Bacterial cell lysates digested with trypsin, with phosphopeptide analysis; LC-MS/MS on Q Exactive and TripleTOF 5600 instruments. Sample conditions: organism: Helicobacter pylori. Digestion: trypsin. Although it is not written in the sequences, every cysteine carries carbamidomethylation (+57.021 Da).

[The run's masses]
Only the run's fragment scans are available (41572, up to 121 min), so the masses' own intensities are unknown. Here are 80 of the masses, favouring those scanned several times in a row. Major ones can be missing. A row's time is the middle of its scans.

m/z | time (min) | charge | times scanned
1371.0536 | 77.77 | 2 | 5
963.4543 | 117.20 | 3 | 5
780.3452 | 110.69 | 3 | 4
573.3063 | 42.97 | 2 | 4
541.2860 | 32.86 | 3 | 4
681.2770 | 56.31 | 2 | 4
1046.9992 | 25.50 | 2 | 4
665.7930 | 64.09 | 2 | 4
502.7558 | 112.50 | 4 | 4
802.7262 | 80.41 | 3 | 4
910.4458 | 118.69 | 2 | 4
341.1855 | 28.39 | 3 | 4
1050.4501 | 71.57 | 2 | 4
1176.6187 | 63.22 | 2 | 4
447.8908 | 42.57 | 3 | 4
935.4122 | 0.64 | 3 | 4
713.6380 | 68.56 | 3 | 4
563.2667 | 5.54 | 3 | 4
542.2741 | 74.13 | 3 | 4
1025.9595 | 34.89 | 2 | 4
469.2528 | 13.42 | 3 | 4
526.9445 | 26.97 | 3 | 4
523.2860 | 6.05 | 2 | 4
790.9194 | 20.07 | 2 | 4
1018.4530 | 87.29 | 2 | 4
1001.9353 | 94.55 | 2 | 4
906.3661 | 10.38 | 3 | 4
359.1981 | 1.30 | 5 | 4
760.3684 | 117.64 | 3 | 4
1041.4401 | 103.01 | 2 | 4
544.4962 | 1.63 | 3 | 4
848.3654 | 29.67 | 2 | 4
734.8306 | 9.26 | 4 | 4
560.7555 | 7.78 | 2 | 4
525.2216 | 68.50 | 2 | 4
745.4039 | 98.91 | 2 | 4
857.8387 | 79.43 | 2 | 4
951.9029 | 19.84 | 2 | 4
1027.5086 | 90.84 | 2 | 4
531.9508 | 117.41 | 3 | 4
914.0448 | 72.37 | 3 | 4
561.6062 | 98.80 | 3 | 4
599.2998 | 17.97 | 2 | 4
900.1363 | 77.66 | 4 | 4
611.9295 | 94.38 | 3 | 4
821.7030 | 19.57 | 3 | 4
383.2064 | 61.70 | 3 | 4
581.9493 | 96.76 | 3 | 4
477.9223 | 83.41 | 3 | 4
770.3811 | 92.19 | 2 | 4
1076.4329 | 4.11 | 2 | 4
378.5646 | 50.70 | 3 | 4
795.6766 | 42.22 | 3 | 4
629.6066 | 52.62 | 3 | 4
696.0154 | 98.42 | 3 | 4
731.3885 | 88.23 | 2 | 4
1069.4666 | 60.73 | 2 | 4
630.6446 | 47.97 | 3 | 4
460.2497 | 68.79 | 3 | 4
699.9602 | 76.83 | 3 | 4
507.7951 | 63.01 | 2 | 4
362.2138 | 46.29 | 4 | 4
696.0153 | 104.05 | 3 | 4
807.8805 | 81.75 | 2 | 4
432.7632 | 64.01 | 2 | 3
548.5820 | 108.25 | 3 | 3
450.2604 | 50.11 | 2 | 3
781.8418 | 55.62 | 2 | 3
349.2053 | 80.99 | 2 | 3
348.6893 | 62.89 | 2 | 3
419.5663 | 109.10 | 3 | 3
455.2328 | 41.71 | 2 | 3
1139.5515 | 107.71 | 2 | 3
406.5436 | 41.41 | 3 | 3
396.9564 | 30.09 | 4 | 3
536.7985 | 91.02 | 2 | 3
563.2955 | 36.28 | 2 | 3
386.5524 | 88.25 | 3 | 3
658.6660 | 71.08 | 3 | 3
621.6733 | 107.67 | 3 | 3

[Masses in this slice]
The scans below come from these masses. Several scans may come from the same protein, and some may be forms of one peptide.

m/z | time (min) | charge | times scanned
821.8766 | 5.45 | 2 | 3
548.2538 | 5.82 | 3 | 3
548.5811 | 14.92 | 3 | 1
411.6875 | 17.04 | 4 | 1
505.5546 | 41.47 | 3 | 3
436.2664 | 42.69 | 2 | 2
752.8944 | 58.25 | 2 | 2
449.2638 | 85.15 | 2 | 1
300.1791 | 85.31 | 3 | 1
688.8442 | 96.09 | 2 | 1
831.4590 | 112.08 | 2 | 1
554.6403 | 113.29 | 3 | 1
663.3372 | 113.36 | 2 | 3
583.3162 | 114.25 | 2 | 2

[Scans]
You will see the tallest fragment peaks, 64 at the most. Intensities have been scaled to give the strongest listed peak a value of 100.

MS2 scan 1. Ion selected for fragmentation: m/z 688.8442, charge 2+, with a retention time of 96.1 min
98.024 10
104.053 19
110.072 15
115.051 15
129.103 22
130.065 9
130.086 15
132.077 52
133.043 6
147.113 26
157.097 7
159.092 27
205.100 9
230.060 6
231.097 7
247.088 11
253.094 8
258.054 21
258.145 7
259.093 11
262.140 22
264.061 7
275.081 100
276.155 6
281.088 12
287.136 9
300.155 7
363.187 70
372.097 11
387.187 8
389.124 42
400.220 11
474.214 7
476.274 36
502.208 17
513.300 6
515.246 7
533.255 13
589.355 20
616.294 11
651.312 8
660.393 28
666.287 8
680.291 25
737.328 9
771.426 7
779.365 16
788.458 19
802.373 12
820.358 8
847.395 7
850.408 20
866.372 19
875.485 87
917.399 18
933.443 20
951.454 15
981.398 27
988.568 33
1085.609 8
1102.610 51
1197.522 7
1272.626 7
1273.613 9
Putative IDs:
1. NCNLSQALITDK 99%
Annotation:
- y1-H2O, 129.103
- y1-NH3, 130.086
- imm(C(cam)), 133.043
- y1, 147.113
- a2, 247.088
- b2-NH3, 258.054
- y2, 262.140
- b2, 275.081
- internal SQA, 287.136
- y3, 363.187
- b3-NH3, 372.097
- b3, 389.124
- internal LSQA, 400.220
- a4, 474.214
- y4, 476.274
- b4, 502.208
- y5, 589.355
- y6, 660.393
- y7-NH3, 771.426
- y7, 788.458
- y8, 875.485
- y9, 988.568
- y10, 1102.610
Probable co-eluting peptide: IGEVHDGAATMDWM(+15.99)EQEK, 3+, precursor 688.30. Ions: y2 276.155, b3 300.155, y4 533.255, b6 651.312, y5 680.291, b8 779.365, b9 850.408, y6 866.372, b10 951.454, y7 981.398, b12 1197.522

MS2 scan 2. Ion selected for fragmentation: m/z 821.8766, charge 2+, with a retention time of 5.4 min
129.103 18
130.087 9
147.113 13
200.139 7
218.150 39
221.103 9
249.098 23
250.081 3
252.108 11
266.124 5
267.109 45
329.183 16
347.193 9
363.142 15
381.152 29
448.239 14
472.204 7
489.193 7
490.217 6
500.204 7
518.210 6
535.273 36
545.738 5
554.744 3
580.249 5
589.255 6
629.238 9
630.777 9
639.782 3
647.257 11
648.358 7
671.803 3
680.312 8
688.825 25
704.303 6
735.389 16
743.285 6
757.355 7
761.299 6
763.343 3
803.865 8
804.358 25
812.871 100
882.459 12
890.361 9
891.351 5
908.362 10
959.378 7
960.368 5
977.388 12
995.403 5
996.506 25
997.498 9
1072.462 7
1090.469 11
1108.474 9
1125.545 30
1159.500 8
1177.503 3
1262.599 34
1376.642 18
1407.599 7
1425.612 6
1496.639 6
Putative IDs:
1. EHNHENFSISTEAK 99%
Annotation:
- y1-H2O, 129.103
- y1-NH3, 130.087
- y1, 147.113
- y2-H2O, 200.139
- y2, 218.150
- b2-H2O, 249.098
- internal HN, 252.108
- b2, 267.109
- y3-H2O, 329.183
- y3, 347.193
- b3-H2O, 363.142
- b3, 381.152
- y4, 448.239
- b8-H2O++, 489.193
- a4, 490.217
- b4-H2O, 500.204
- b4, 518.210
- y5, 535.273
- b9-H2O++, 545.738
- b9++, 554.744
- b10-H2O++, 589.255
- b5-H2O, 629.238
- b11-H2O++, 639.782
- b5, 647.257
- y6, 648.358
- y12-NH3++, 680.312
- y12++, 688.825
- b12-H2O++, 704.303
- y7, 735.389
- b6-H2O, 743.285
- y13++, 757.355
- b6, 761.299
- precursor-H2O++, 812.871
- y8, 882.459
- b7-H2O, 890.361
- b7, 908.362
- b8-H2O, 977.388
- b8, 995.403
- y9, 996.506
- b9-H2O, 1090.469
- b9, 1108.474
- y10, 1125.545
- b10-H2O, 1177.503
- y11, 1262.599
- y12, 1376.642
- b12-H2O, 1407.599
- b12, 1425.612
- b13, 1496.639

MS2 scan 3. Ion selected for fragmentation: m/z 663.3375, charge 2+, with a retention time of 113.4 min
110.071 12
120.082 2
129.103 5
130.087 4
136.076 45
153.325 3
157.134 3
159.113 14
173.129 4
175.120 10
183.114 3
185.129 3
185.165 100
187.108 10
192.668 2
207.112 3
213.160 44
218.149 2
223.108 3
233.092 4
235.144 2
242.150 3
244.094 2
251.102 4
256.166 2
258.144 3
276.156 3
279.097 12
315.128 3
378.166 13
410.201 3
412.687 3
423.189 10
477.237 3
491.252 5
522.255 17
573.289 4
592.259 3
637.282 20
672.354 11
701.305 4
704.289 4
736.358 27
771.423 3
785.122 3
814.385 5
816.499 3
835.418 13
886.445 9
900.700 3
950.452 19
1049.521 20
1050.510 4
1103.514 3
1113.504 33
Putative IDs:
1. IVYDVVDVM(+15.99)EK 99%
Annotation:
- y1-H2O, 129.103
- y1-NH3, 130.087
- imm(Y), 136.076
- a2, 185.165
- b2, 213.160
- internal YD-CO, 251.102
- y2-H2O, 258.144
- y2, 276.156
- internal YD, 279.097
- internal VYD, 378.166
- y3, 423.189
- b4, 491.252
- y4, 522.255
- y5-CH4SO, 573.289
- y5, 637.282
- y6-CH4SO, 672.354
- y6, 736.358
- y7-CH4SO, 771.423
- y7, 835.418
- y8-CH4SO, 886.445
- y8, 950.452
- b9, 1050.510
- y9, 1113.504

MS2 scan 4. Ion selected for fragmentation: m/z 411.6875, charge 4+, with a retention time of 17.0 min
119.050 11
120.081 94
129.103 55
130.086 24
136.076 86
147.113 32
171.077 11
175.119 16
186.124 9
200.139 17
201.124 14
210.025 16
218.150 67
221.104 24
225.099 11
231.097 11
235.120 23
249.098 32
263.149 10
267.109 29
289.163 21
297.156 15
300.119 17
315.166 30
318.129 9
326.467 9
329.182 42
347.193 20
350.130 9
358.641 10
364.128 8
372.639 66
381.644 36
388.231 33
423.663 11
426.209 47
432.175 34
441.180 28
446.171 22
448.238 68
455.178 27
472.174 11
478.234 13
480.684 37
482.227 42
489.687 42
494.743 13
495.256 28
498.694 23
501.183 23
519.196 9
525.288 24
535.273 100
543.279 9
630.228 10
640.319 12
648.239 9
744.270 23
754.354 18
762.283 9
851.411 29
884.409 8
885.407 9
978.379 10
Against scan 2, the neutral mass is about 0.98 Da heavier. Shared peaks include that scan's b2, y1, y2, y3, y4 and y5. Shifted by that mass: that scan's b4 to 519.196, b5 to 648.239, b6 to 762.283.
Putative IDs:
1. EHN(+0.98)HENFSISTEAK 95%
Annotation:
- imm(F), 120.081
- y1-H2O, 129.103
- y1-NH3, 130.086
- y1, 147.113
- y2-H2O, 200.139
- y2-NH3, 201.124
- y2, 218.150
- internal TE, 231.097
- b2-H2O, 249.098
- b2, 267.109
- internal STE-H2O, 300.119
- internal STE, 318.129
- y3-H2O, 329.182
- y3, 347.193
- b3-H2O, 364.128
- b6-H2O++, 372.639
- b6++, 381.644
- b7-H2O++, 446.171
- y4, 448.238
- b7++, 455.178
- b8-H2O++, 489.687
- b8++, 498.694
- b4-H2O, 501.183
- b4, 519.196
- y5, 535.273
- b5-H2O, 630.228
- b5, 648.239
- b6-H2O, 744.270
- b6, 762.283
- b8-H2O, 978.379

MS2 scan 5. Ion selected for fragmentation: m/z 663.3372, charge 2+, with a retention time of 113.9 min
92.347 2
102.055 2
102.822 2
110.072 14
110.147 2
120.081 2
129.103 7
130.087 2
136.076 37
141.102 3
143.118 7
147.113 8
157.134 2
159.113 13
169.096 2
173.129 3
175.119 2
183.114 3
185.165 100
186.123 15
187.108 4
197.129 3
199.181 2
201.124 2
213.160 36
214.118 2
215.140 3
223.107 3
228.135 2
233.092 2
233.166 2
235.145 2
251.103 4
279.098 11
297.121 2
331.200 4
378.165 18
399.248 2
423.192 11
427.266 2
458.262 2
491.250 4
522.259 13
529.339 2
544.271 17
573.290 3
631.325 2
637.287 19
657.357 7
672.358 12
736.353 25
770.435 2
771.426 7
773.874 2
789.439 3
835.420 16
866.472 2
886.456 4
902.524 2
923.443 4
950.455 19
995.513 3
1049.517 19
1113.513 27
The same precursor as scan 3. The peaks in common include scan 3's b4, y3, y4, y5, y6, y7, y8 and y9.
Putative IDs:
1. IVYDVVDVM(+15.99)EK 99%
Annotation:
- imm(E), 102.055
- y1-H2O, 129.103
- y1-NH3, 130.087
- imm(Y), 136.076
- y1, 147.113
- a2, 185.165
- b2, 213.160
- internal YD-CO, 251.103
- internal YD, 279.098
- internal VYD, 378.165
- y3, 423.192
- y4-CH4SO, 458.262
- b4, 491.250
- y4, 522.259
- y5-CH4SO, 573.290
- y5, 637.287
- y6-CH4SO, 672.358
- y6, 736.353
- y7-CH4SO, 771.426
- y7, 835.420
- y8-CH4SO, 886.456
- y8, 950.455
- y9-CH4SO, 1049.517
- y9, 1113.513

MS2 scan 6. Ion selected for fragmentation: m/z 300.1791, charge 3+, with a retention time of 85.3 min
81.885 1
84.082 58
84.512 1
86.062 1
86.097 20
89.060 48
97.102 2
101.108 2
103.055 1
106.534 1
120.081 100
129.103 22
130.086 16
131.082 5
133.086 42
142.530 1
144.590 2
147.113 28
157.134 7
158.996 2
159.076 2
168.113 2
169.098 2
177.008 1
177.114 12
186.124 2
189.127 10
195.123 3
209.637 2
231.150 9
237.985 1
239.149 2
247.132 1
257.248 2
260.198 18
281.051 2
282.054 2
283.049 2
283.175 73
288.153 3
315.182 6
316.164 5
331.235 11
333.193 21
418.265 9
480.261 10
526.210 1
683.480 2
Putative IDs:
1. KGFFSALK via the M+1 peak 99%
Annotation:
- imm(K-NH3), 84.082
- imm(L/I), 86.097
- a1, 101.108
- imm(F), 120.081
- y1-H2O, 129.103
- y1-NH3, 130.086
- internal SA-CO, 131.082
- y1, 147.113
- internal SA, 159.076
- b2-H2O, 168.113
- b2-NH3, 169.098
- b2, 186.124
- y4++, 209.637
- y2, 260.198
- b3-H2O, 315.182
- b3-NH3, 316.164
- y3, 331.235
- b3, 333.193
- y4, 418.265
- b4, 480.261

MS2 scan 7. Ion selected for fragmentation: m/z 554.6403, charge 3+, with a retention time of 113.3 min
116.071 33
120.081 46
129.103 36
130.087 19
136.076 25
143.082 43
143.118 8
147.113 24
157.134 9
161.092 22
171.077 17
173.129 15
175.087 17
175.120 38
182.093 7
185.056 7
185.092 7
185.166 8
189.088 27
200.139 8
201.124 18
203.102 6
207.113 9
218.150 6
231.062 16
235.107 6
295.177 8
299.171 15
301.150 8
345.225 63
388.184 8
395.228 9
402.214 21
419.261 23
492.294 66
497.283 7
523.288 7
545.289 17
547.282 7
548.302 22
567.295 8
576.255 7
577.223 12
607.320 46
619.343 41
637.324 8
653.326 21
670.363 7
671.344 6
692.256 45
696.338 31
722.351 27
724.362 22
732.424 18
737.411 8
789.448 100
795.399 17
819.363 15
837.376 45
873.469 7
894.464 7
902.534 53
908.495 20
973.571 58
Putative IDs:
1. STTTANLAIGLAESGKK 99%
Annotation:
- y1-H2O, 129.103
- y1-NH3, 130.087
- y1, 147.113
- a2, 161.092
- b2-H2O, 171.077
- b2, 189.088
- internal ANL, 299.171
- internal TTAN, 388.184
- y8++, 395.228
- y4, 419.261
- y5, 548.302
- b6, 576.255
- y6, 619.343
- b7-H2O, 671.344
- y7, 732.424
- y15++, 737.411
- y8, 789.448
- b9, 873.469
- y9, 902.534
- y10, 973.571

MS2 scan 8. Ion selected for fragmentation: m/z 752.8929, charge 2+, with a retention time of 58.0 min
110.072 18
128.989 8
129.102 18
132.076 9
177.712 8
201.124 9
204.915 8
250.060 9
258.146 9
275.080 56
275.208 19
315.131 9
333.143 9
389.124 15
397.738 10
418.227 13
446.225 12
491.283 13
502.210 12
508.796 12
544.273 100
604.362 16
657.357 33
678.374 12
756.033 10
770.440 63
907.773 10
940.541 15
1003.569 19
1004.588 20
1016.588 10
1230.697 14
Compared with scan 1, this peptide measures about 128.10 Da heavier. Shared peaks include scan 1's b2, b3 and b4. Shifted by that mass: that scan's y1 to 275.208 (y2 here), y3 to 491.283 (y4 here), y4 to 604.362 (y5 here), y8 to 1003.569 (y9 here), y10 to 1230.697 (y11 here).
Putative IDs:
1. NCNLSQALITDKK 99%
Annotation:
- y1-H2O, 129.102
- b2, 275.080
- y2, 275.208
- b3, 389.124
- y4, 491.283
- b4, 502.210
- y5, 604.362
- y9, 1003.569
- y11, 1230.697

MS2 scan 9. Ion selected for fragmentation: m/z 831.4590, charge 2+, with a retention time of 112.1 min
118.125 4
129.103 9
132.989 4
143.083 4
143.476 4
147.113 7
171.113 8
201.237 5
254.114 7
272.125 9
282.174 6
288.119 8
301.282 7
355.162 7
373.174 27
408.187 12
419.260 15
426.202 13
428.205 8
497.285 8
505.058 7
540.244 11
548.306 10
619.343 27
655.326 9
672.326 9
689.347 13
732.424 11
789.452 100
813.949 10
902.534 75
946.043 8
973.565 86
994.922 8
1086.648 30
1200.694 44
Same neutral mass as scan 7, at another charge. The peaks in common include scan 7's y1, y4, y5, y6, y7, y8, y9 and y10.
Putative IDs:
1. STTTANLAIGLAESGKK 99%
Annotation:
- y1-H2O, 129.103
- y1, 147.113
- internal IG, 171.113
- b3-H2O, 272.125
- internal AES, 288.119
- b4-H2O, 373.174
- y4, 419.260
- y5, 548.306
- y6, 619.343
- b7-NH3, 672.326
- b7, 689.347
- y7, 732.424
- y8, 789.452
- y9, 902.534
- y10, 973.565
- y11, 1086.648
- y12, 1200.694

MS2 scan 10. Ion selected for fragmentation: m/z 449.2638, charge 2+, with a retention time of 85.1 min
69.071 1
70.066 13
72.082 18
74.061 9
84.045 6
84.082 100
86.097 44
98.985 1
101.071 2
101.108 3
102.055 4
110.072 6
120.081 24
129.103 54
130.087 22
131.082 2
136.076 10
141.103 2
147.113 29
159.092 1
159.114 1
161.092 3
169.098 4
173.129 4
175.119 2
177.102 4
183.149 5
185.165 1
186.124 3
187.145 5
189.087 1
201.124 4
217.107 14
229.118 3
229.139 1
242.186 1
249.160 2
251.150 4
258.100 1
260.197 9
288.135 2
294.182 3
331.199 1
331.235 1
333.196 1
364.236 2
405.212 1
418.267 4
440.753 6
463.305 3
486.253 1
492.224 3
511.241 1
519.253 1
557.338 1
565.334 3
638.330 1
Putative IDs:
1. KGFFSALK 99%
Annotation:
- imm(K-NH3), 84.082
- imm(L/I), 86.097
- a1, 101.108
- imm(F), 120.081
- y1-H2O, 129.103
- y1-NH3, 130.087
- y1, 147.113
- b2-NH3, 169.098
- b2, 186.124
- y4-NH3++, 201.124
- y2-H2O, 242.186
- y2, 260.197
- y3, 331.235
- b3, 333.196
- y4, 418.267
- precursor-NH3++, 440.753
- y5, 565.334
- b6, 638.330
Probable co-eluting peptide: HLLVFSENETR, 3+, precursor 448.90. Ions: y1 175.119, b2 251.150, b3 364.236, y3 405.212, b4 463.305, y4 519.253

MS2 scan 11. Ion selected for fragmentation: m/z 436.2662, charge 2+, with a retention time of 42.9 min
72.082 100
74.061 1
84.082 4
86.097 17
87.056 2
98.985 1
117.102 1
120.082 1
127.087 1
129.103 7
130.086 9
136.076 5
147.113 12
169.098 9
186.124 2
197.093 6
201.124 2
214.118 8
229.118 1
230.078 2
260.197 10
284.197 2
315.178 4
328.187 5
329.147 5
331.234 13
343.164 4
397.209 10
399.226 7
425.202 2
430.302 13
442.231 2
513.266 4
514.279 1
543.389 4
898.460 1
Putative IDs:
1. VNDIVAIK 99%
Annotation:
- imm(V), 72.082
- imm(K-NH3), 84.082
- imm(L/I), 86.097
- imm(N), 87.056
- y1-H2O, 129.103
- y1-NH3, 130.086
- y1, 147.113
- a2, 186.124
- b2-NH3, 197.093
- internal DI-CO, 201.124
- b2, 214.118
- internal DI, 229.118
- internal ND, 230.078
- y2, 260.197
- internal IVA, 284.197
- internal DIV, 328.187
- b3, 329.147
- y3, 331.234
- internal NDI, 343.164
- internal DIVA, 399.226
- b4-NH3, 425.202
- y4, 430.302
- b4, 442.231
- y5, 543.389

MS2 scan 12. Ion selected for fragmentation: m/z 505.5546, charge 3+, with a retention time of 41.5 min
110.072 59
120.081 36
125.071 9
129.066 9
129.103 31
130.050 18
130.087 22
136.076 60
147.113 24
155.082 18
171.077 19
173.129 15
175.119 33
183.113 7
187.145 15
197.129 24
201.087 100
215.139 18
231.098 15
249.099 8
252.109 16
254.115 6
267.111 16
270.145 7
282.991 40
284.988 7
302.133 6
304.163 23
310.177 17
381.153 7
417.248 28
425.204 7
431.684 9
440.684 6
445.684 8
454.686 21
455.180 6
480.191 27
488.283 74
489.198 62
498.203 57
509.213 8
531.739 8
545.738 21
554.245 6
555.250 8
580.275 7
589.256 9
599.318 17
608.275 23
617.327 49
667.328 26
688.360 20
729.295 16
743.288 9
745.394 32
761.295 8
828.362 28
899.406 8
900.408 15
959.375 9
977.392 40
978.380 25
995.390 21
Against scan 2, this peptide measures about 128.10 Da lighter. Shared peaks include that scan's b2, b3, b6 and b8.
Putative IDs:
1. EHNHENFSISTEA 70%
Annotation:
- imm(H), 110.072
- imm(F), 120.081
- y2-H2O, 201.087
- b2-H2O, 249.099
- b2, 267.111
- y3-H2O, 302.133
- b3, 381.153
- b7-H2O++, 445.684
- b7++, 454.686
- b8-H2O++, 489.198
- b8++, 498.203
- b9-H2O++, 545.738
- b10-H2O++, 589.256
- b6-H2O, 743.288
- b6, 761.295
- b8-H2O, 977.392
- b8-NH3, 978.380
- b8, 995.390

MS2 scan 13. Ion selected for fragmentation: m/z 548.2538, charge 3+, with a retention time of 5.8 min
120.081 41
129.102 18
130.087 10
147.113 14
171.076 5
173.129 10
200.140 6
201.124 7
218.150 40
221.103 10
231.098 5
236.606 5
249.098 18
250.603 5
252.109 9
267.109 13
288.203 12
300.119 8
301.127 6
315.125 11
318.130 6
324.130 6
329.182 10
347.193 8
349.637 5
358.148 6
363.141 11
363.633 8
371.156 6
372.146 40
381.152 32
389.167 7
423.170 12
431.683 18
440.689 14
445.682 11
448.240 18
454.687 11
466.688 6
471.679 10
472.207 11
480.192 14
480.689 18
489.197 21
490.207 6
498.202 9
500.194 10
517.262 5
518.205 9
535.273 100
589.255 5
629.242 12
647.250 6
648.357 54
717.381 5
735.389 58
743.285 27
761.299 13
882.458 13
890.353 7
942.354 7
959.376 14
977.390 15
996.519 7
The same neutral mass as scan 2, in a different charge state and at about the same time. The peaks in common include scan 2's y1, y2, y3, y4, y5, y6, y7 and y8.
Putative IDs:
1. EHNHENFSISTEAK 99%
Annotation:
- imm(F), 120.081
- y1-H2O, 129.102
- y1-NH3, 130.087
- y1, 147.113
- y2-H2O, 200.140
- y2-NH3, 201.124
- y2, 218.150
- internal TE, 231.098
- b2-H2O, 249.098
- b4-H2O++, 250.603
- internal HN, 252.109
- b2, 267.109
- internal STE-H2O, 300.119
- b5-H2O++, 315.125
- internal STE, 318.130
- b5++, 324.130
- y3-H2O, 329.182
- y3, 347.193
- b3-H2O, 363.141
- b6-H2O++, 372.146
- b3, 381.152
- internal HNH, 389.167
- b7-H2O++, 445.682
- y4, 448.240
- b7++, 454.687
- b8-H2O++, 489.197
- b8++, 498.202
- y5-H2O, 517.262
- y5, 535.273
- b10-H2O++, 589.255
- b5-H2O, 629.242
- b5, 647.250
- y6, 648.357
- y7-H2O, 717.381
- y7, 735.389
- b6-H2O, 743.285
- b6, 761.299
- y8, 882.458
- b7-H2O, 890.353
- b8-H2O, 977.390

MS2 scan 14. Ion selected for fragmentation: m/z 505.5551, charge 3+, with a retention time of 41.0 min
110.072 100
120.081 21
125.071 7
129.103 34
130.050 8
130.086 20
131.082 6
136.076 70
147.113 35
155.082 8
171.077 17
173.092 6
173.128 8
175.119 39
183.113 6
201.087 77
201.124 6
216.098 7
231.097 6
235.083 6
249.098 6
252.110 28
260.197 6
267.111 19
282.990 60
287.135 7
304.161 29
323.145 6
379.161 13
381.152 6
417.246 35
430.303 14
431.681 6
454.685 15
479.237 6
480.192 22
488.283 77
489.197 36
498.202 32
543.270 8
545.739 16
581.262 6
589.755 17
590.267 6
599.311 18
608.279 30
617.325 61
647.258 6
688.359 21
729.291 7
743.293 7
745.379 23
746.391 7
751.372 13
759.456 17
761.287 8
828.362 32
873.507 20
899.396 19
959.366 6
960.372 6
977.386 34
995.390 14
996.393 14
Relative to scan 2, this peptide measures about 128.10 Da lighter. Recurring here: that scan's b2, b3, b5, b6 and b8.
Putative IDs:
1. EHNHENFSISTEA 99%
Annotation:
- imm(H), 110.072
- imm(F), 120.081
- y2-H2O, 201.087
- b2-H2O, 249.098
- b2, 267.111
- b3, 381.152
- b7++, 454.685
- b8-H2O++, 489.197
- b8++, 498.202
- b9-H2O++, 545.739
- b10-NH3++, 589.755
- b5, 647.258
- b6-H2O, 743.293
- b6, 761.287
- b8-H2O, 977.386
- b8, 995.390
- b8 isotope, 996.393

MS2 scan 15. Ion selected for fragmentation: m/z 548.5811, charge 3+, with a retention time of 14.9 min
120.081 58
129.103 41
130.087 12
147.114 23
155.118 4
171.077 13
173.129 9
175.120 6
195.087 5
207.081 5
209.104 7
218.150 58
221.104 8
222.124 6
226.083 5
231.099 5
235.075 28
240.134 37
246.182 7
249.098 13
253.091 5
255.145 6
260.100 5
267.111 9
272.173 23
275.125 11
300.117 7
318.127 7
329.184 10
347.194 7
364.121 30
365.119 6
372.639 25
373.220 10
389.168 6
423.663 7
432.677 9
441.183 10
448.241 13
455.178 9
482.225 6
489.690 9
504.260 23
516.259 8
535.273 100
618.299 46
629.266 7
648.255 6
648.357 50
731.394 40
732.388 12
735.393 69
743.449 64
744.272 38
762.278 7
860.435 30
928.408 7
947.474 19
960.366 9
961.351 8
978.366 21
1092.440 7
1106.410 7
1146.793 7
Same neutral mass as scan 4, at another charge, but 2 min earlier. Shared peaks include that scan's b2, b6, b7++, y1, y2, y3, y4 and y5.
Putative IDs:
1. EHN(+0.98)HENFSISTEAK 80%
2. EHNHEN(+0.98)FSISTEAK 20%
Positional isomers that this scan does not fully resolve.
Annotation (first sequence):
- imm(F), 120.081
- y1-H2O, 129.103
- y1-NH3, 130.087
- y1, 147.114
- y2, 218.150
- internal TE, 231.099
- b2-H2O, 249.098
- internal HN(+0.98), 253.091
- b4++, 260.100
- b2, 267.111
- y3-H2O, 329.184
- y3, 347.194
- b3-H2O, 364.121
- b6-H2O++, 372.639
- internal STEA, 389.168
- y4, 448.241
- b7++, 455.178
- b8-H2O++, 489.690
- y5, 535.273
- y6, 648.357
- y7, 735.393
- b6-H2O, 744.272
- b6, 762.278
- b8-H2O, 978.366
- b9-NH3, 1092.440

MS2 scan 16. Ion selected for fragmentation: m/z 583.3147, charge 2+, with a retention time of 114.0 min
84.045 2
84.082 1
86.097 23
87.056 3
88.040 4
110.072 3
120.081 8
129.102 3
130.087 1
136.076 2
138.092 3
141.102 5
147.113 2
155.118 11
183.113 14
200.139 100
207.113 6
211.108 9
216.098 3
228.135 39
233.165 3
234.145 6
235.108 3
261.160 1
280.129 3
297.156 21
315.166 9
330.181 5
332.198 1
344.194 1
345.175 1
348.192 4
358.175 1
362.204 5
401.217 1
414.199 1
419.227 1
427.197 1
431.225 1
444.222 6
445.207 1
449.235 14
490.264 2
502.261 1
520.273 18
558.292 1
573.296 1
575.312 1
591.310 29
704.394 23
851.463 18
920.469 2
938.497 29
Putative IDs:
1. NLSFLAASQSK 99%
Annotation:
- imm(Q-NH3), 84.045
- imm(K-NH3), 84.082
- imm(L/I), 86.097
- a1, 87.056
- imm(F), 120.081
- y1-H2O, 129.102
- y1-NH3, 130.087
- y1, 147.113
- a2, 200.139
- internal SF-CO, 207.113
- b2-NH3, 211.108
- internal SQ, 216.098
- b2, 228.135
- internal FL-CO, 233.165
- y2, 234.145
- internal SF, 235.108
- internal FL, 261.160
- b3-H2O, 297.156
- b3, 315.166
- internal LSF-H2O, 330.181
- internal FLA, 332.198
- y3-H2O, 344.194
- y3-NH3, 345.175
- internal LSF, 348.192
- internal AASQ, 358.175
- y3, 362.204
- internal SFLA, 419.227
- y4-H2O, 431.225
- b4-H2O, 444.222
- b4-NH3, 445.207
- y4, 449.235
- y5-H2O, 502.261
- y5, 520.273
- b5-NH3, 558.292
- y6-H2O, 573.296
- y6, 591.310
- y7, 704.394
- y8, 851.463
- y9, 938.497

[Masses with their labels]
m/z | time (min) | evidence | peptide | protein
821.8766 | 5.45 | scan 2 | EHNHENFSISTEAK | exbD
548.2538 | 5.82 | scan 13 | EHNHENFSISTEAK | exbD
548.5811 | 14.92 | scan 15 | EHN(+0.98)HENFSISTEAK (site uncertain) | exbD
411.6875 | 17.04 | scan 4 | EHN(+0.98)HENFSISTEAK | exbD
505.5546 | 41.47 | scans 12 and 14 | EHNHENFSISTEA | exbD
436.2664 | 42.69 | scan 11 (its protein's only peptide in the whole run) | VNDIVAIK | Pyruvate kinase (A0A0S1XTT7) (rests on one peptide)
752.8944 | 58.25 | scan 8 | NCNLSQALITDKK | minD
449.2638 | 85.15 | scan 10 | KGFFSALK | a variant or close relative of minD
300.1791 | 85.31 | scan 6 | KGFFSALK via the M+1 peak | a variant or close relative of minD
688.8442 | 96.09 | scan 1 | NCNLSQALITDK | minD
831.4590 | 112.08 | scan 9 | STTTANLAIGLAESGKK | minD
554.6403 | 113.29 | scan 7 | STTTANLAIGLAESGKK | minD
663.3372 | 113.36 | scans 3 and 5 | IVYDVVDVM(+15.99)EK | minD
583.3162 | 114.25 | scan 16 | NLSFLAASQSK | minD

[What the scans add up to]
- Scans 1, 3, 5, 6, 7, 8, 9, 10 and 16: 6 peptides of Septum site-determining protein MinD (minD, Q9ZMA8) or of its close relatives.
- Scans 2, 4, 13, 14 and 15: 2 peptides of Biopolymer transport protein ExbD (exbD, A0AB37UZH4). These scans cover residues 116-129 of its 129 residues. Scan 12 may belong here too.